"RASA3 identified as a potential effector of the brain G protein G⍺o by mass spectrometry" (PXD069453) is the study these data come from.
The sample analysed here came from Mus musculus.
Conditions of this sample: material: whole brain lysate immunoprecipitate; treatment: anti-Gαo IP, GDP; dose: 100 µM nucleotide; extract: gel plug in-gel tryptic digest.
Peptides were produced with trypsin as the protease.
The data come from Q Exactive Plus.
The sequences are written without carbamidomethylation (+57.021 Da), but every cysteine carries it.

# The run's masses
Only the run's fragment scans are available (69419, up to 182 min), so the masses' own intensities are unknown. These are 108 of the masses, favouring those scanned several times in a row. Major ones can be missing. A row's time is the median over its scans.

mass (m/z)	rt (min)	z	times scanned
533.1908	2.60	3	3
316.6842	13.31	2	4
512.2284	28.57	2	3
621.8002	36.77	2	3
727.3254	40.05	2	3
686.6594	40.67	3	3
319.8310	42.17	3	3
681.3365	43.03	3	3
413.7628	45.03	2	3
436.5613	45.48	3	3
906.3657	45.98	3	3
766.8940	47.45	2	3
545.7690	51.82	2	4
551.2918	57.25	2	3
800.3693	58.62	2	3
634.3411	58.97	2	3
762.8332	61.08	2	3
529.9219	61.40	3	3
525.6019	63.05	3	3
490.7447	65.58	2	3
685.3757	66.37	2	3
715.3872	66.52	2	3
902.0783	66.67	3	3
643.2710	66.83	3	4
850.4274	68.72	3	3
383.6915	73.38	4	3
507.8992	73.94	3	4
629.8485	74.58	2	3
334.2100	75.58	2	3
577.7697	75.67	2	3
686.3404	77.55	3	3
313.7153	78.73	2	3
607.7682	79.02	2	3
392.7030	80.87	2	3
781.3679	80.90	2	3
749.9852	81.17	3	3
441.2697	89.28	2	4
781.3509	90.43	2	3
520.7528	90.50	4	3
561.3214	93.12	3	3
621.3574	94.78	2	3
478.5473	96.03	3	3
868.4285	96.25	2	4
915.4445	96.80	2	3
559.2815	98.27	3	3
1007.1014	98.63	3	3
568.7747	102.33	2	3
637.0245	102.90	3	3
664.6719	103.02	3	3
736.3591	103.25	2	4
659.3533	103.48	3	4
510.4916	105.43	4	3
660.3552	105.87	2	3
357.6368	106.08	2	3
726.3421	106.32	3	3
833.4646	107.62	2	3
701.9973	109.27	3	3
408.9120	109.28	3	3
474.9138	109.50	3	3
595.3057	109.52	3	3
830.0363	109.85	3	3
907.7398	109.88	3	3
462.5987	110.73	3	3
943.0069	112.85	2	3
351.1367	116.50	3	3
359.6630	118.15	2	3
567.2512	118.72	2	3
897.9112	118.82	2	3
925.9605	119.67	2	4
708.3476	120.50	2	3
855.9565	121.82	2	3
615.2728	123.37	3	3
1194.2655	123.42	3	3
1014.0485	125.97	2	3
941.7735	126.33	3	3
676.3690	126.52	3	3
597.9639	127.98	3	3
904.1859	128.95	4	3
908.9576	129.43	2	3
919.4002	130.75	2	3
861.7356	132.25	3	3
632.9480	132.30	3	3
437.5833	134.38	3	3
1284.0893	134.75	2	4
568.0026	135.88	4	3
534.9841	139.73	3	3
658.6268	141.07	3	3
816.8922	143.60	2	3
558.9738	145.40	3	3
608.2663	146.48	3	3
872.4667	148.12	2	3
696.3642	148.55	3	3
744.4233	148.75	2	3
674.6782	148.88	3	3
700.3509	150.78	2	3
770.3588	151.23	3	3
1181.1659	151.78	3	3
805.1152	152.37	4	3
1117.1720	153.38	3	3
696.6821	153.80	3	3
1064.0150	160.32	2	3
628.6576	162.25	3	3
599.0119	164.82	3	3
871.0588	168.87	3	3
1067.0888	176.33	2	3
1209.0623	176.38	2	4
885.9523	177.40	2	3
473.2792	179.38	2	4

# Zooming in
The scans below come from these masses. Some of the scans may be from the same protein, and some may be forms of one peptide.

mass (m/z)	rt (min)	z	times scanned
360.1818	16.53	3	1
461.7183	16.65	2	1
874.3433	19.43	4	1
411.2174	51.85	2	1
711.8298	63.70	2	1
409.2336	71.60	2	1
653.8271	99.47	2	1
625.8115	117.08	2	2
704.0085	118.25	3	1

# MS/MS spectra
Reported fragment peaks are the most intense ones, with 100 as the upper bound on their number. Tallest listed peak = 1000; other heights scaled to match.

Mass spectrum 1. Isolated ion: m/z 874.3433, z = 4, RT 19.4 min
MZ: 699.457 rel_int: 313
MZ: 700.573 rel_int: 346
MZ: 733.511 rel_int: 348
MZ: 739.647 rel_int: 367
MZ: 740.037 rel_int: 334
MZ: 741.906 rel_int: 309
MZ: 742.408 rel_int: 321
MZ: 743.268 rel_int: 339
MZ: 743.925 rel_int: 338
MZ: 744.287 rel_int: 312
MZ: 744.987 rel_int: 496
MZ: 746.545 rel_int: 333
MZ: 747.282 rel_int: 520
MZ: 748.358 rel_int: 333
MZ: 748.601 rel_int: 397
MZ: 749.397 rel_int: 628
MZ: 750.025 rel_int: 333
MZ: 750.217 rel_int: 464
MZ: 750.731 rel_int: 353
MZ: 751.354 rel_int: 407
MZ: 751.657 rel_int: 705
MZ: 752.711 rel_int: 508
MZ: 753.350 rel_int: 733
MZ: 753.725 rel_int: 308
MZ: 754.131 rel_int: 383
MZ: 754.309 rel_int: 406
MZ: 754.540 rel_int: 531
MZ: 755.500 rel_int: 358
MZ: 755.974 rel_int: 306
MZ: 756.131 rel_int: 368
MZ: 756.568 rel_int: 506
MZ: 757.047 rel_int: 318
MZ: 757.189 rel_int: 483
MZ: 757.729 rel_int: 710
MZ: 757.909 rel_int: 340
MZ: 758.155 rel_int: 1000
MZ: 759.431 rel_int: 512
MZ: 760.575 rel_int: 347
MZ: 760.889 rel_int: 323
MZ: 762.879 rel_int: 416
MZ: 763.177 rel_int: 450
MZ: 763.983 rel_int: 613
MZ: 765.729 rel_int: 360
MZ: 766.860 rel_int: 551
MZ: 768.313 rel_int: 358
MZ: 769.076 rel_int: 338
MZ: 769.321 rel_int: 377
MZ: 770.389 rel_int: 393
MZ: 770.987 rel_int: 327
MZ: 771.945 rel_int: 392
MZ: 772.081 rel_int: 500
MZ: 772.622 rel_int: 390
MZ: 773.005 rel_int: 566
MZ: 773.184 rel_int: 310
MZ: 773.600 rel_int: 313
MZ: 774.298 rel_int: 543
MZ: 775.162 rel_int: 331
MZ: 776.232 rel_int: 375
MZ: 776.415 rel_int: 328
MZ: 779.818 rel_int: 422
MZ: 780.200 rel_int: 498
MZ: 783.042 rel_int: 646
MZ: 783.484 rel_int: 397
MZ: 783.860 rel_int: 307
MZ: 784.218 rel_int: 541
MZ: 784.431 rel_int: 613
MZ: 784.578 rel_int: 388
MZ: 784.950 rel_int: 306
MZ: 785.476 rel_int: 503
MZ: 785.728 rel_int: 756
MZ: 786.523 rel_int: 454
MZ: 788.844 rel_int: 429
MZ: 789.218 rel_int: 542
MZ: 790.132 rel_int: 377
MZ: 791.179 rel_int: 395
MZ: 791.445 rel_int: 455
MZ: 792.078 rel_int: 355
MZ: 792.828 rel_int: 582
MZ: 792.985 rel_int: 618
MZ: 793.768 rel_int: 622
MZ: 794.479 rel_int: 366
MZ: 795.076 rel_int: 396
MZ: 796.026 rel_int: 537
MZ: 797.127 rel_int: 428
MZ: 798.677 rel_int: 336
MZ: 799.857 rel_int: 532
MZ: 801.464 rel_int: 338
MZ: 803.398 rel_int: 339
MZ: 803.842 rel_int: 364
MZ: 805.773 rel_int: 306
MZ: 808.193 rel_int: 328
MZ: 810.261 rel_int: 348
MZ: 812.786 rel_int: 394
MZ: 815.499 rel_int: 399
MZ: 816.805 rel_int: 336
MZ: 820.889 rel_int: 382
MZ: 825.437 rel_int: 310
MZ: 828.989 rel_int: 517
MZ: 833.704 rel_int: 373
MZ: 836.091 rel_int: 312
Assignment: none found

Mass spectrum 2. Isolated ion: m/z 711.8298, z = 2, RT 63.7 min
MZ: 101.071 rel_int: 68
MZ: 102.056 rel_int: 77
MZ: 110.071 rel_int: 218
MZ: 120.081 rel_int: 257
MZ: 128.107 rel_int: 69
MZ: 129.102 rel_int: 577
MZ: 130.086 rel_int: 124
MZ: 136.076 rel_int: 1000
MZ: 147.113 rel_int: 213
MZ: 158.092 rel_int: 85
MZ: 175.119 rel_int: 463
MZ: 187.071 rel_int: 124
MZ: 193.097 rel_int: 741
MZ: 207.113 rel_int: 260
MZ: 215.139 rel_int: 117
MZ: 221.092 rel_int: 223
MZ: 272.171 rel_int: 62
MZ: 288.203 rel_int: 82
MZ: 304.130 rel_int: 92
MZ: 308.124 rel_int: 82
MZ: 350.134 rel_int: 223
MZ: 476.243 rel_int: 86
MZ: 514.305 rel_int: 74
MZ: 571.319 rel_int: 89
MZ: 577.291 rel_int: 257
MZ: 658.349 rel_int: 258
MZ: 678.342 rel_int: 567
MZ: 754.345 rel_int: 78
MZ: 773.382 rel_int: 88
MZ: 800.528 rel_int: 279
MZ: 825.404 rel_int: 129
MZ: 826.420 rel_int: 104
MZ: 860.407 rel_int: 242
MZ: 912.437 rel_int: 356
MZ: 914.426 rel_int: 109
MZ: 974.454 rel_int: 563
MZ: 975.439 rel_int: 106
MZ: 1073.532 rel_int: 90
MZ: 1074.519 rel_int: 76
Assignment: EGYVNSDSGPELR
Conf.: secure, 99%
Runners-up: n/a
Fragment annotation:
| m/z | ion |
|---|---|
| 175.119 | y1 |
| 288.203 | y2 |
| 571.319 | y5 |
| 658.349 | y6 |
| 773.382 | y7 |
| 860.407 | y8 |
| 974.454 | y9 |
| 187.071 | b2 |
| 350.134 | b3 |
| 158.092 | y1-NH3 |
| 102.056 | a1 |
| 136.076 | imm Y |

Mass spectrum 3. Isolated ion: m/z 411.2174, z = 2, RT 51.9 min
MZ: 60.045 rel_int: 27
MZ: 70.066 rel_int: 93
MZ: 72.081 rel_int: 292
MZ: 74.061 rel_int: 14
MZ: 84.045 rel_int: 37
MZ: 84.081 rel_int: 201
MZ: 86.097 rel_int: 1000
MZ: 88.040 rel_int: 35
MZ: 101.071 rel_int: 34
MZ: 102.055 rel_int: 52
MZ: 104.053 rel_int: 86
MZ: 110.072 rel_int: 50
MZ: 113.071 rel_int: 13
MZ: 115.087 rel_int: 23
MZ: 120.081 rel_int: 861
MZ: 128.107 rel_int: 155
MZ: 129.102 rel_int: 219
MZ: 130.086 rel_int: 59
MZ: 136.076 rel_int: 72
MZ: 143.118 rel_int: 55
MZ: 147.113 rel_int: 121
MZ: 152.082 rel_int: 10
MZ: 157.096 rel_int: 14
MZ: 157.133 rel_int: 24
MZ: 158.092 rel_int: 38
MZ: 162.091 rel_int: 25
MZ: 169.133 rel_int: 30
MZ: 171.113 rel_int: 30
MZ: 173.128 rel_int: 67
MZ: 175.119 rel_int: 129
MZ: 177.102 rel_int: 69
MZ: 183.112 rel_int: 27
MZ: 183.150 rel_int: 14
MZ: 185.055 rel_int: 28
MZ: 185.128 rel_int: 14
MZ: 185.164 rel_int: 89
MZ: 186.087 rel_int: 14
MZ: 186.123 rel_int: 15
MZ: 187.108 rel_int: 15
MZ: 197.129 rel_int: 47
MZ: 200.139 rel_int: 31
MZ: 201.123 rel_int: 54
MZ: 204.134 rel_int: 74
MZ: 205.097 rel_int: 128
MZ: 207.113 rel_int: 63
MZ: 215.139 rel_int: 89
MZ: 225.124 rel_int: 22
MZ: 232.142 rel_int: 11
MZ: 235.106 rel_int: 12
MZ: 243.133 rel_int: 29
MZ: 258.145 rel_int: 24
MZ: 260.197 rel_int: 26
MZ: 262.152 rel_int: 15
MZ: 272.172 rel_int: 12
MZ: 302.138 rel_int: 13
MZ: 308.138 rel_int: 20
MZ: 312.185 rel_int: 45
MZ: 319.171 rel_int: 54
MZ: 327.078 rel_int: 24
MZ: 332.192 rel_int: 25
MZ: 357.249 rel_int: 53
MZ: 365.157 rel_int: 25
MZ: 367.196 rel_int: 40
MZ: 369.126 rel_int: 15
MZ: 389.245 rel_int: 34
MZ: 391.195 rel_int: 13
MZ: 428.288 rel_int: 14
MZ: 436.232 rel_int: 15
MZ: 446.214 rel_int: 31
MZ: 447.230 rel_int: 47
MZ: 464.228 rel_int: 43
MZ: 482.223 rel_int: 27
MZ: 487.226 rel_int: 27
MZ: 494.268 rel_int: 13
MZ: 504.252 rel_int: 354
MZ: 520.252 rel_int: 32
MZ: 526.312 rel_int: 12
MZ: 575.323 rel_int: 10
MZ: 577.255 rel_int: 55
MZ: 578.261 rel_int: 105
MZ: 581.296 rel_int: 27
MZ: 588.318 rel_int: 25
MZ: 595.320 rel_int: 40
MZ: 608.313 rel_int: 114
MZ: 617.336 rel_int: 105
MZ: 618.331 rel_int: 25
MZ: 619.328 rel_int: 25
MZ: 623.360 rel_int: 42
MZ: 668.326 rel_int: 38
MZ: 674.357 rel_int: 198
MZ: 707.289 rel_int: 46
Assignment: FGLGQSGR
Conf.: secure, 99%
Runners-up: n/a
Fragment annotation:
| m/z | ion |
|---|---|
| 175.119 | y1 |
| 232.142 | y2 |
| 319.171 | y3 |
| 447.230 | y4 |
| 504.252 | y5 |
| 617.336 | y6 |
| 674.357 | y7 |
| 205.097 | b2 |
| 158.092 | y1-NH3 |
| 487.226 | y5-NH3 |
| 177.102 | a2 |
| 143.118 | int(GL-CO) |
| 171.113 | int(GL) |
| 186.087 | int(GQ) |
| 60.045 | imm S |
| 84.045 | imm Q-NH3 |
| 86.097 | imm L/I |
| 101.071 | imm Q |
| 120.081 | imm F |

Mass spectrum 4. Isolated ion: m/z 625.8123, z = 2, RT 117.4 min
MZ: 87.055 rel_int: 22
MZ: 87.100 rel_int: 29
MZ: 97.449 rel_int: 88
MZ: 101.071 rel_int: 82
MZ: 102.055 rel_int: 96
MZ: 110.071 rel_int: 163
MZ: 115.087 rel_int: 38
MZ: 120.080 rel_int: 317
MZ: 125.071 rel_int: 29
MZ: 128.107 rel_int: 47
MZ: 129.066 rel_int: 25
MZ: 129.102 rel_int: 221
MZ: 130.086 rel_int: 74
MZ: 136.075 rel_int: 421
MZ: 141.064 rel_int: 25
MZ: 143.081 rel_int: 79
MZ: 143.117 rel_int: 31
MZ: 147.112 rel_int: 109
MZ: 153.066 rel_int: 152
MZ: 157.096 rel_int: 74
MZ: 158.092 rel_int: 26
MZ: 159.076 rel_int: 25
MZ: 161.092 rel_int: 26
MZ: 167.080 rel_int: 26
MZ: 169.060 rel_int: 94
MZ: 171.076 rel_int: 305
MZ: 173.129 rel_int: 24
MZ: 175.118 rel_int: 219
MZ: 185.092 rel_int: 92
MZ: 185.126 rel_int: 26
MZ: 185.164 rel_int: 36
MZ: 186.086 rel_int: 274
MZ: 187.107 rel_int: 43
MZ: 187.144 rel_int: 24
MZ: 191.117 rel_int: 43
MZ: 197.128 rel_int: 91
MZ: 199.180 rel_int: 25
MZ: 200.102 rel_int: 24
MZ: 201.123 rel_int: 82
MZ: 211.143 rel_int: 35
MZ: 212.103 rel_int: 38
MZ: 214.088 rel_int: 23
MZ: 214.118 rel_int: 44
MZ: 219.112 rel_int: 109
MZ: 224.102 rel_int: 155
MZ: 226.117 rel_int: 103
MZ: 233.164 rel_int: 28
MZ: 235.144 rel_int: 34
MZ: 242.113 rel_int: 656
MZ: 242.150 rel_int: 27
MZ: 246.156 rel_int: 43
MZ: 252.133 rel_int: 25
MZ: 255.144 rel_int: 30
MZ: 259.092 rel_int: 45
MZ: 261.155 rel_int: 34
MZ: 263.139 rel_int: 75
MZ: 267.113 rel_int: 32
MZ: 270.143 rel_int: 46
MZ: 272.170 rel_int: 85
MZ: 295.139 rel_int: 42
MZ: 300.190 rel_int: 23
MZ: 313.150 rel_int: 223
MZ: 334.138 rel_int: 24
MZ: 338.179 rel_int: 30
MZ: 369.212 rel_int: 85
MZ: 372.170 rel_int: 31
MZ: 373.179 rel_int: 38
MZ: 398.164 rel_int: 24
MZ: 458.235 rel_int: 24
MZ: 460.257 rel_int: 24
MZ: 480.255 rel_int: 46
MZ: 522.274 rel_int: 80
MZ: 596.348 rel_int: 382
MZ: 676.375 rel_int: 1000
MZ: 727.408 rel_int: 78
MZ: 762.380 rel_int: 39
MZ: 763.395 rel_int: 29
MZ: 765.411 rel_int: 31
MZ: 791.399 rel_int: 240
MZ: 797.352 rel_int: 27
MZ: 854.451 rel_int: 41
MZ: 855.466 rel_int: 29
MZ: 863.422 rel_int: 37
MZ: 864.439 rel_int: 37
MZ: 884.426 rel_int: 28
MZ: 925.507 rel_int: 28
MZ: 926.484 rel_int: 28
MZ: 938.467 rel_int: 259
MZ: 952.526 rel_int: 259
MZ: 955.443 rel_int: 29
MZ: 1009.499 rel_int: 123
Assignment: [Acetyl]-AGAAFDPVSFAR
Conf.: favoured, 80%
Runners-up: n/a
Fragment annotation:
| m/z | ion |
|---|---|
| 175.118 | y1 |
| 246.156 | y2 |
| 480.255 | y4 |
| 676.375 | y6 |
| 791.399 | y7 |
| 938.467 | y8 |
| 1009.499 | y9 |
| 171.076 | b2 |
| 242.113 | b3 |
| 313.150 | b4 |
| 158.092 | y1-NH3 |
| 153.066 | b2-H2O |
| 224.102 | b3-H2O |
| 295.139 | b4-H2O |
| 143.081 | a2 |
| 214.118 | a3 |
| 101.071 | int(GA-CO) |
| 129.066 | int(GA) |
| 187.107 | int(VS) |
| 191.117 | int(AF-CO) |
| 197.128 | int(PV) |
| 200.102 | int(GAA) |
| 219.112 | int(AF) |
| 334.138 | int(AFD) |
| 120.080 | imm F |

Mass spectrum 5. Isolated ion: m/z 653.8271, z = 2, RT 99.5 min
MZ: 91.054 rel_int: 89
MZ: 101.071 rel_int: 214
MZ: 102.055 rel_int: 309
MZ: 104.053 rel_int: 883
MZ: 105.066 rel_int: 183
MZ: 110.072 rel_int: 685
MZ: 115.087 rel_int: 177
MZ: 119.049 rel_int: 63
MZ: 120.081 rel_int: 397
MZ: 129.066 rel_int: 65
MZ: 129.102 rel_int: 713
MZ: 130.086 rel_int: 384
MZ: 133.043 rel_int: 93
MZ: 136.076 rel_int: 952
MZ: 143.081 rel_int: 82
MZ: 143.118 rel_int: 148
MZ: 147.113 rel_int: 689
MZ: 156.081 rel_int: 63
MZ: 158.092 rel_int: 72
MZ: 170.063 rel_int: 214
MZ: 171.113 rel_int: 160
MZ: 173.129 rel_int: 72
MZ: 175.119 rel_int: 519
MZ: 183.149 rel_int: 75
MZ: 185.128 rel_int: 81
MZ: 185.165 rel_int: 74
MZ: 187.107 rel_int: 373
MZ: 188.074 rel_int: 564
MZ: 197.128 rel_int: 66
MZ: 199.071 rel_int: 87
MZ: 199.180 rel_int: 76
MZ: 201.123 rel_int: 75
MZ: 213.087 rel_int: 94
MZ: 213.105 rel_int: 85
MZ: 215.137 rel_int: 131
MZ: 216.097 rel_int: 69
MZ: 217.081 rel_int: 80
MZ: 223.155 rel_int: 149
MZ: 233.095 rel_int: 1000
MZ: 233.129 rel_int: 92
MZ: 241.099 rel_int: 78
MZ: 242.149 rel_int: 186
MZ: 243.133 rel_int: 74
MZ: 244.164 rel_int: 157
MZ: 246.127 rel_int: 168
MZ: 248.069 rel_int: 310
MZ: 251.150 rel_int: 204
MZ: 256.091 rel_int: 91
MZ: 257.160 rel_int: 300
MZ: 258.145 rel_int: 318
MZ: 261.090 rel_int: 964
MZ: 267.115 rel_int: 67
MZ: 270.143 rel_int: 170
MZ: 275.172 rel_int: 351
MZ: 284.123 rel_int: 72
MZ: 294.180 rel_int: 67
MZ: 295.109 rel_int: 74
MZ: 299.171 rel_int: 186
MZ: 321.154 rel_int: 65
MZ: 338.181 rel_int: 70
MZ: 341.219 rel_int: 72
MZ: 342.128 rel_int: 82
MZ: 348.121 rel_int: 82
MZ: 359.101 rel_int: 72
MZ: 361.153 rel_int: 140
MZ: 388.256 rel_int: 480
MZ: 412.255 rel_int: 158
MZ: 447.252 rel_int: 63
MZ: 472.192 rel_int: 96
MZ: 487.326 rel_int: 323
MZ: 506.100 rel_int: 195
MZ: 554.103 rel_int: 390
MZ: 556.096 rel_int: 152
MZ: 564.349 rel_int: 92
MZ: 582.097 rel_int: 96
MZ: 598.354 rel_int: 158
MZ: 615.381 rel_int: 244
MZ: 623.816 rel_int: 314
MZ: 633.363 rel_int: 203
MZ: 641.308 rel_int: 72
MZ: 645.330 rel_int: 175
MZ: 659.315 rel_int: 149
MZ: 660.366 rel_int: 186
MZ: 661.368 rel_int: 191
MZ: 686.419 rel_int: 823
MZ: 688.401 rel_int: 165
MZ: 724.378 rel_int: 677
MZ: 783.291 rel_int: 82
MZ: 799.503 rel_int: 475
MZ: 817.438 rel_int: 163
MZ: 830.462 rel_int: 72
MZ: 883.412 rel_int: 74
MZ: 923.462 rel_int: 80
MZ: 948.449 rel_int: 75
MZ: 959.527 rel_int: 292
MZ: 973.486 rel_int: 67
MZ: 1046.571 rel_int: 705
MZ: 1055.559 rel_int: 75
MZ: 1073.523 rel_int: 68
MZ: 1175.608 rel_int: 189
Assignment: MESCLAQVLQK
Conf.: secure, 99%
Runners-up: n/a
Fragment annotation:
| m/z | ion |
|---|---|
| 147.113 | y1 |
| 275.172 | y2 |
| 388.256 | y3 |
| 487.326 | y4 |
| 615.381 | y5 |
| 686.419 | y6 |
| 799.503 | y7 |
| 959.527 | y8 |
| 1046.571 | y9 |
| 1175.608 | y10 |
| 261.090 | b2 |
| 348.121 | b3 |
| 129.102 | y1-H2O |
| 130.086 | y1-NH3 |
| 257.160 | y2-H2O |
| 258.145 | y2-NH3 |
| 598.354 | y5-NH3 |
| 233.095 | a2 |
| 299.171 | int(AQV) |
| 341.219 | int(QVL) |
| 361.153 | int(SCL) |
| 412.255 | int(LAQV) |
| 101.071 | imm Q |
| 102.055 | imm E |
| 104.053 | imm M |
| 133.043 | imm C(cam) |

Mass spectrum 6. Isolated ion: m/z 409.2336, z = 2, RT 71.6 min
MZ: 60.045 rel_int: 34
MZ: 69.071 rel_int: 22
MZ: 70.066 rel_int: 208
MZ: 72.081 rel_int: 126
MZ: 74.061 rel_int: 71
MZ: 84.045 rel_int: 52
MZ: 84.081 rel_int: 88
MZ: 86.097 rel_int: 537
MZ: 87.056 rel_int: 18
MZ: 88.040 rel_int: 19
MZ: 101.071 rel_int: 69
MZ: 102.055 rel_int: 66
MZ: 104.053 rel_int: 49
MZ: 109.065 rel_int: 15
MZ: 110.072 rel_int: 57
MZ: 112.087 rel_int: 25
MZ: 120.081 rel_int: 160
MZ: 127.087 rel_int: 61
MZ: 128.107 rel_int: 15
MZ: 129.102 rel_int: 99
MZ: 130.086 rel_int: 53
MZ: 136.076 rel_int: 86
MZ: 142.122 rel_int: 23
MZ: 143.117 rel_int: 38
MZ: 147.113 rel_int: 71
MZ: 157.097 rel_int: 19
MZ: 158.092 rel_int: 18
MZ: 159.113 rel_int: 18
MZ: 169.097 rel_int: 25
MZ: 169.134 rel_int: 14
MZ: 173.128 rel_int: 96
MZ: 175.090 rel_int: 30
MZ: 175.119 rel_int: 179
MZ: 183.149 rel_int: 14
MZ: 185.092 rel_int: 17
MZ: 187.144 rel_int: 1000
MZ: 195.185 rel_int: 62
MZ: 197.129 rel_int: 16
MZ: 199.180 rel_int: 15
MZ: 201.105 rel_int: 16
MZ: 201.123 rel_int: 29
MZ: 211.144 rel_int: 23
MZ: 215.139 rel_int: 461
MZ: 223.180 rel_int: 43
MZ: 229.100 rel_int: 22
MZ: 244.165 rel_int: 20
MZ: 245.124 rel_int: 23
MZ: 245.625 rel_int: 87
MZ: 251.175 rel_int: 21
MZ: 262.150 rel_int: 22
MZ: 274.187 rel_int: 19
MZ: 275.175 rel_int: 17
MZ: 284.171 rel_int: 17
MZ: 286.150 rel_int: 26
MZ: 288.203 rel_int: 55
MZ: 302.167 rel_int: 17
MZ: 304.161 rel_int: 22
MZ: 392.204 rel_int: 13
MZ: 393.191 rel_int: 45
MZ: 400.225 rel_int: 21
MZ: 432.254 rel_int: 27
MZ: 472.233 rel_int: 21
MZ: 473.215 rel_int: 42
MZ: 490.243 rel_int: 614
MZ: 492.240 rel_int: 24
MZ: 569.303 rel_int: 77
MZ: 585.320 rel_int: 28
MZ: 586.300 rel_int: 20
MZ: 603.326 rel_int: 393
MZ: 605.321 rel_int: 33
Assignment: TILPMSR
Conf.: secure, 99%
Runners-up: n/a
Fragment annotation:
| m/z | ion |
|---|---|
| 175.119 | y1 |
| 262.150 | y2 |
| 393.191 | y3 |
| 490.243 | y4 |
| 245.625 | y4++ |
| 603.326 | y5 |
| 302.167 | y5++ |
| 215.139 | b2 |
| 158.092 | y1-NH3 |
| 245.124 | y2-NH3 |
| 472.233 | y4-H2O |
| 473.215 | y4-NH3 |
| 585.320 | y5-H2O |
| 586.300 | y5-NH3 |
| 197.129 | b2-H2O |
| 74.061 | a1 |
| 187.144 | a2 |
| 400.225 | precursor-H2O++ |
| 183.149 | int(LP-CO) |
| 201.105 | int(PM-CO) |
| 211.144 | int(LP) |
| 229.100 | int(PM) |
| 60.045 | imm S |
| 70.066 | imm P |
| 86.097 | imm L/I |
| 104.053 | imm M |
| 112.087 | imm R-NH3 |

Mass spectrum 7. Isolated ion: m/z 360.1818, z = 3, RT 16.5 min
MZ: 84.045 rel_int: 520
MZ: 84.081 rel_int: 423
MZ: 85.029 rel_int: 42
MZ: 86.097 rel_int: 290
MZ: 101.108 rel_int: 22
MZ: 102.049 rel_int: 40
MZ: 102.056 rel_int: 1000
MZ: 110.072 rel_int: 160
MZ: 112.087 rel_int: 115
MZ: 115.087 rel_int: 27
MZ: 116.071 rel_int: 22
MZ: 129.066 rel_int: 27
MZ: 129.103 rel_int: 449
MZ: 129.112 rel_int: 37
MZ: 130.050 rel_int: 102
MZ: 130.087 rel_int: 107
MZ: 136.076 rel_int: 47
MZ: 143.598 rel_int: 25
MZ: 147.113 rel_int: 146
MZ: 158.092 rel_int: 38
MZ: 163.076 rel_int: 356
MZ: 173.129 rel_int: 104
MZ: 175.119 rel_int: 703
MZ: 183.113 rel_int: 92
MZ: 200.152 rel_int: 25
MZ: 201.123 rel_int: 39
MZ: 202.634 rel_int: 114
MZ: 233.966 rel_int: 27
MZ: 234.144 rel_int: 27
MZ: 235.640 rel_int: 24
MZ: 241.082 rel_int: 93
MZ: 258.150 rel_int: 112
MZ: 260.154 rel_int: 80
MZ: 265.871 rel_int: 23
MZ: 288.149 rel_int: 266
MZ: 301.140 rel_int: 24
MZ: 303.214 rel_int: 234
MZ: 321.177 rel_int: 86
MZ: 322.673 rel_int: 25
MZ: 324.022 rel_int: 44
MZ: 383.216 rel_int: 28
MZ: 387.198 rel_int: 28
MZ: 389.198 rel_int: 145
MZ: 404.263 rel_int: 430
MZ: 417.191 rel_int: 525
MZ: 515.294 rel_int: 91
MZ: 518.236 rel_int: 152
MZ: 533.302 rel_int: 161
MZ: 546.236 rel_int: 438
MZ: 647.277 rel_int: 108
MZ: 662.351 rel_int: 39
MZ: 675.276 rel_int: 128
Assignment: RMEEETKR
Conf.: secure, 99%
Runners-up: n/a
Fragment annotation:
| m/z | ion |
|---|---|
| 175.119 | y1 |
| 303.214 | y2 |
| 404.263 | y3 |
| 202.634 | y3++ |
| 533.302 | y4 |
| 662.351 | y5 |
| 288.149 | b2 |
| 417.191 | b3 |
| 546.236 | b4 |
| 675.276 | b5 |
| 158.092 | y1-NH3 |
| 143.598 | y2-NH3++ |
| 515.294 | y4-H2O |
| 258.150 | y4-H2O++ |
| 322.673 | y5-H2O++ |
| 387.198 | y6-H2O++ |
| 129.112 | a1 |
| 260.154 | a2 |
| 389.198 | a3 |
| 518.236 | a4 |
| 647.277 | a5 |
| 84.045 | imm E-H2O |
| 84.081 | imm K-NH3 |
| 101.108 | imm K |
| 102.056 | imm E |
| 112.087 | imm R-NH3 |

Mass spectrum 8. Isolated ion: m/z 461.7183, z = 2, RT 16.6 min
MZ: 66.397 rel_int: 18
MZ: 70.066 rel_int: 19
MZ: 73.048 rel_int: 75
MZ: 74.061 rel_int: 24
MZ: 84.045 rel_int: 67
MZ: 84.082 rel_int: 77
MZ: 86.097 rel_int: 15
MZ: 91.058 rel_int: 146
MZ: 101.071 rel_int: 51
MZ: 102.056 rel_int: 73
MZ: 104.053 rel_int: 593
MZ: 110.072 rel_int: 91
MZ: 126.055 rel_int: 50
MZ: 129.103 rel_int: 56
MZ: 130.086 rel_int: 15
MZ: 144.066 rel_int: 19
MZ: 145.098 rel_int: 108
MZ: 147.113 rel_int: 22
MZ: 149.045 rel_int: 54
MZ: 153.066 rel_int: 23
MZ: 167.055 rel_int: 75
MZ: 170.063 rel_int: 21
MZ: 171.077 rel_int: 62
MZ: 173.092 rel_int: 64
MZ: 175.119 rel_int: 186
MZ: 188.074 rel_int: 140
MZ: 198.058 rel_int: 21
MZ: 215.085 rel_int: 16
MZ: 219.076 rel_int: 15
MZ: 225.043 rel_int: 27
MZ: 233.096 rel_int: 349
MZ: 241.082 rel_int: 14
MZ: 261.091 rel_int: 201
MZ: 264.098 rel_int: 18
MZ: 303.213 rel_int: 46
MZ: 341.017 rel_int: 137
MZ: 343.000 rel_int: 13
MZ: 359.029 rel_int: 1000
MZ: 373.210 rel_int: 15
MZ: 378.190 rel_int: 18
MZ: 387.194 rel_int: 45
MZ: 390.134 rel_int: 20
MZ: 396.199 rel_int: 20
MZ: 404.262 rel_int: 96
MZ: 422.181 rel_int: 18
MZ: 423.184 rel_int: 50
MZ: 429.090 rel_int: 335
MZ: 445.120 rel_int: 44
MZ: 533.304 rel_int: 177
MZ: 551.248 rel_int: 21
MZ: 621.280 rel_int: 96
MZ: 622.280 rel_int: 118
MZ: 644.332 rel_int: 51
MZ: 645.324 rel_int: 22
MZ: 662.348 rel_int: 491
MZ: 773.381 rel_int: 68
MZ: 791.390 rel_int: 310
Against scan 7, the neutral mass is about 156.10 Da lighter. Recurring here: scan 7's y1, y2, y3, y4 and y5. Shifted by that mass: that scan's b3 to 261.091 (b2 here), b4 to 390.134 (b3 here).
Assignment: MEEETKR
Conf.: secure, 99%
Runners-up: n/a
Fragment annotation:
| m/z | ion |
|---|---|
| 175.119 | y1 |
| 303.213 | y2 |
| 404.262 | y3 |
| 533.304 | y4 |
| 662.348 | y5 |
| 791.390 | y6 |
| 396.199 | y6++ |
| 261.091 | b2 |
| 390.134 | b3 |
| 644.332 | y5-H2O |
| 645.324 | y5-NH3 |
| 773.381 | y6-H2O |
| 387.194 | y6-H2O++ |
| 233.096 | a2 |
| 74.061 | imm T |
| 84.045 | imm E-H2O |
| 84.082 | imm K-NH3 |
| 102.056 | imm E |
| 104.053 | imm M |

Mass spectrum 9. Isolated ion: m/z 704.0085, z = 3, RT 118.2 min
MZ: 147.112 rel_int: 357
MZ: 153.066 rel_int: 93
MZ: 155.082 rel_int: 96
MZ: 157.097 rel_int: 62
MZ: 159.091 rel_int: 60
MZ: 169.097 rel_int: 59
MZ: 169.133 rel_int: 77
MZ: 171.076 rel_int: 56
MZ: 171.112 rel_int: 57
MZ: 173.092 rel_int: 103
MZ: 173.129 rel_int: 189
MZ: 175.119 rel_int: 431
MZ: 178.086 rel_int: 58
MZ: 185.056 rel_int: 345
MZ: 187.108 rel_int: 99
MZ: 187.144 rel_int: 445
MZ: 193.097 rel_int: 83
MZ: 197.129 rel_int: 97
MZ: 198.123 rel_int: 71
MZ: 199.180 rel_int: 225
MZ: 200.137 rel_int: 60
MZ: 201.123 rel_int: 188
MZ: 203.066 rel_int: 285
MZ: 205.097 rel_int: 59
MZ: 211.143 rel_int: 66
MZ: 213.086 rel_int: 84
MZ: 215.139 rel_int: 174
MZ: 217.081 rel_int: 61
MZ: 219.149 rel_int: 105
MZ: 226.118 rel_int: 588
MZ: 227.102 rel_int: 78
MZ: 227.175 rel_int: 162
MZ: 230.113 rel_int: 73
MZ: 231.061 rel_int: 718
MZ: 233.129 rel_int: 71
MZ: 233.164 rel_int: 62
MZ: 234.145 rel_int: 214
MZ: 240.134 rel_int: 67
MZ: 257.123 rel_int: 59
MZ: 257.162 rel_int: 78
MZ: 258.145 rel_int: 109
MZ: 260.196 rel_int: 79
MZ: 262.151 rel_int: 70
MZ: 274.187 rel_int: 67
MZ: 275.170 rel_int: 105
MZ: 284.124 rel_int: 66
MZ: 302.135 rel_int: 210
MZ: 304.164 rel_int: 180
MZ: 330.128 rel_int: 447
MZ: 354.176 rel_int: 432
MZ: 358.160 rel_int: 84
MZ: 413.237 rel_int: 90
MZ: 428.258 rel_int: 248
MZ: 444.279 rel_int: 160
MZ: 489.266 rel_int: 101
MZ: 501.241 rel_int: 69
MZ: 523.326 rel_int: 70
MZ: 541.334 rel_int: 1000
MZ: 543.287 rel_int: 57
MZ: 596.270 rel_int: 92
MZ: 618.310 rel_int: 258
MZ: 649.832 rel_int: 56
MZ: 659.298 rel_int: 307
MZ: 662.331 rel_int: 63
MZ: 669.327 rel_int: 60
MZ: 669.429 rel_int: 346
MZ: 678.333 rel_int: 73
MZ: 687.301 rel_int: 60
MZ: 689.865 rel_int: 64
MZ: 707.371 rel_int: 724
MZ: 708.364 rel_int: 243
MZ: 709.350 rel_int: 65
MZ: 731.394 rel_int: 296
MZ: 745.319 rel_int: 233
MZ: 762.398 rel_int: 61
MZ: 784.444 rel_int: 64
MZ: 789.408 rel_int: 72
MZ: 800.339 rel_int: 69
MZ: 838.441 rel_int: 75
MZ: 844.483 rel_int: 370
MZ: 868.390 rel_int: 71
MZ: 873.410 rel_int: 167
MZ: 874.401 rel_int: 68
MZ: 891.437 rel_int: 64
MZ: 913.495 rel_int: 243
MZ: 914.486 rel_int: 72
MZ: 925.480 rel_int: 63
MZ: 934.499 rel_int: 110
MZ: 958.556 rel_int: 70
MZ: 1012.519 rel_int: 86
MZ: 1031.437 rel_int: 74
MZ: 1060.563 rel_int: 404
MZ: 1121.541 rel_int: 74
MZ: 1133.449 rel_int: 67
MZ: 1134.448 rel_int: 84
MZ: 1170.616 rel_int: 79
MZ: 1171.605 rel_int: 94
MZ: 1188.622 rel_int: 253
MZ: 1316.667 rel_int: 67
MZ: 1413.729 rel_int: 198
Assignment: DDVFGYPQQFEDKPPLSK
Conf.: secure, 99%
Runners-up: n/a
Fragment annotation:
| m/z | ion |
|---|---|
| 147.112 | y1 |
| 234.145 | y2 |
| 444.279 | y4 |
| 541.334 | y5 |
| 669.429 | y6 |
| 784.444 | y7 |
| 913.495 | y8 |
| 1060.563 | y9 |
| 1188.622 | y10 |
| 1316.667 | y11 |
| 1413.729 | y12 |
| 707.371 | y12++ |
| 231.061 | b2 |
| 330.128 | b3 |
| 523.326 | y5-H2O |
| 1170.616 | y10-H2O |
| 1171.605 | y10-NH3 |
| 649.832 | y11-H2O++ |
| 203.066 | a2 |
| 302.135 | a3 |
| 304.164 | int(VFG) |
| 354.176 | int(PQQ) |
| 501.241 | int(PQQF) |

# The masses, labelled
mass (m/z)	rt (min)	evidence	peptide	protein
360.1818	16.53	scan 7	RMEEETKR	Pitpna
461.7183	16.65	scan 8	MEEETKR	Pitpna
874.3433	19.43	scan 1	not assigned	-
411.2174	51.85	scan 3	FGLGQSGR	Clasp1
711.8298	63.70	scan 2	EGYVNSDSGPELR	Syngr3
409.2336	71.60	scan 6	TILPMSR	Usp9x
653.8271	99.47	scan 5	MESCLAQVLQK	Clasp1
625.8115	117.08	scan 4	[Acetyl]-AGAAFDPVSFAR (uncertain)	Syngr3, if the peptide is right
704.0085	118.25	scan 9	DDVFGYPQQFEDKPPLSK	Usp9x

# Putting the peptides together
- Scans 3 and 5: 2 peptides of CLIP-associating protein 1 (Clasp1, Q80TV8). These scans cover residues 5-15 and 773-780 of its 1535 residues.
- Scans 6 and 9: 2 peptides of Ubiquitin carboxyl-terminal hydrolase 9X (Usp9x, P70398). These scans cover residues 873-879 and 1615-1632 of its 2559 residues.
- Scans 7 and 8: 2 peptides of Phosphatidylinositol transfer protein alpha isoform (Pitpna, P53810). These scans cover residues 246-253 of its 271 residues.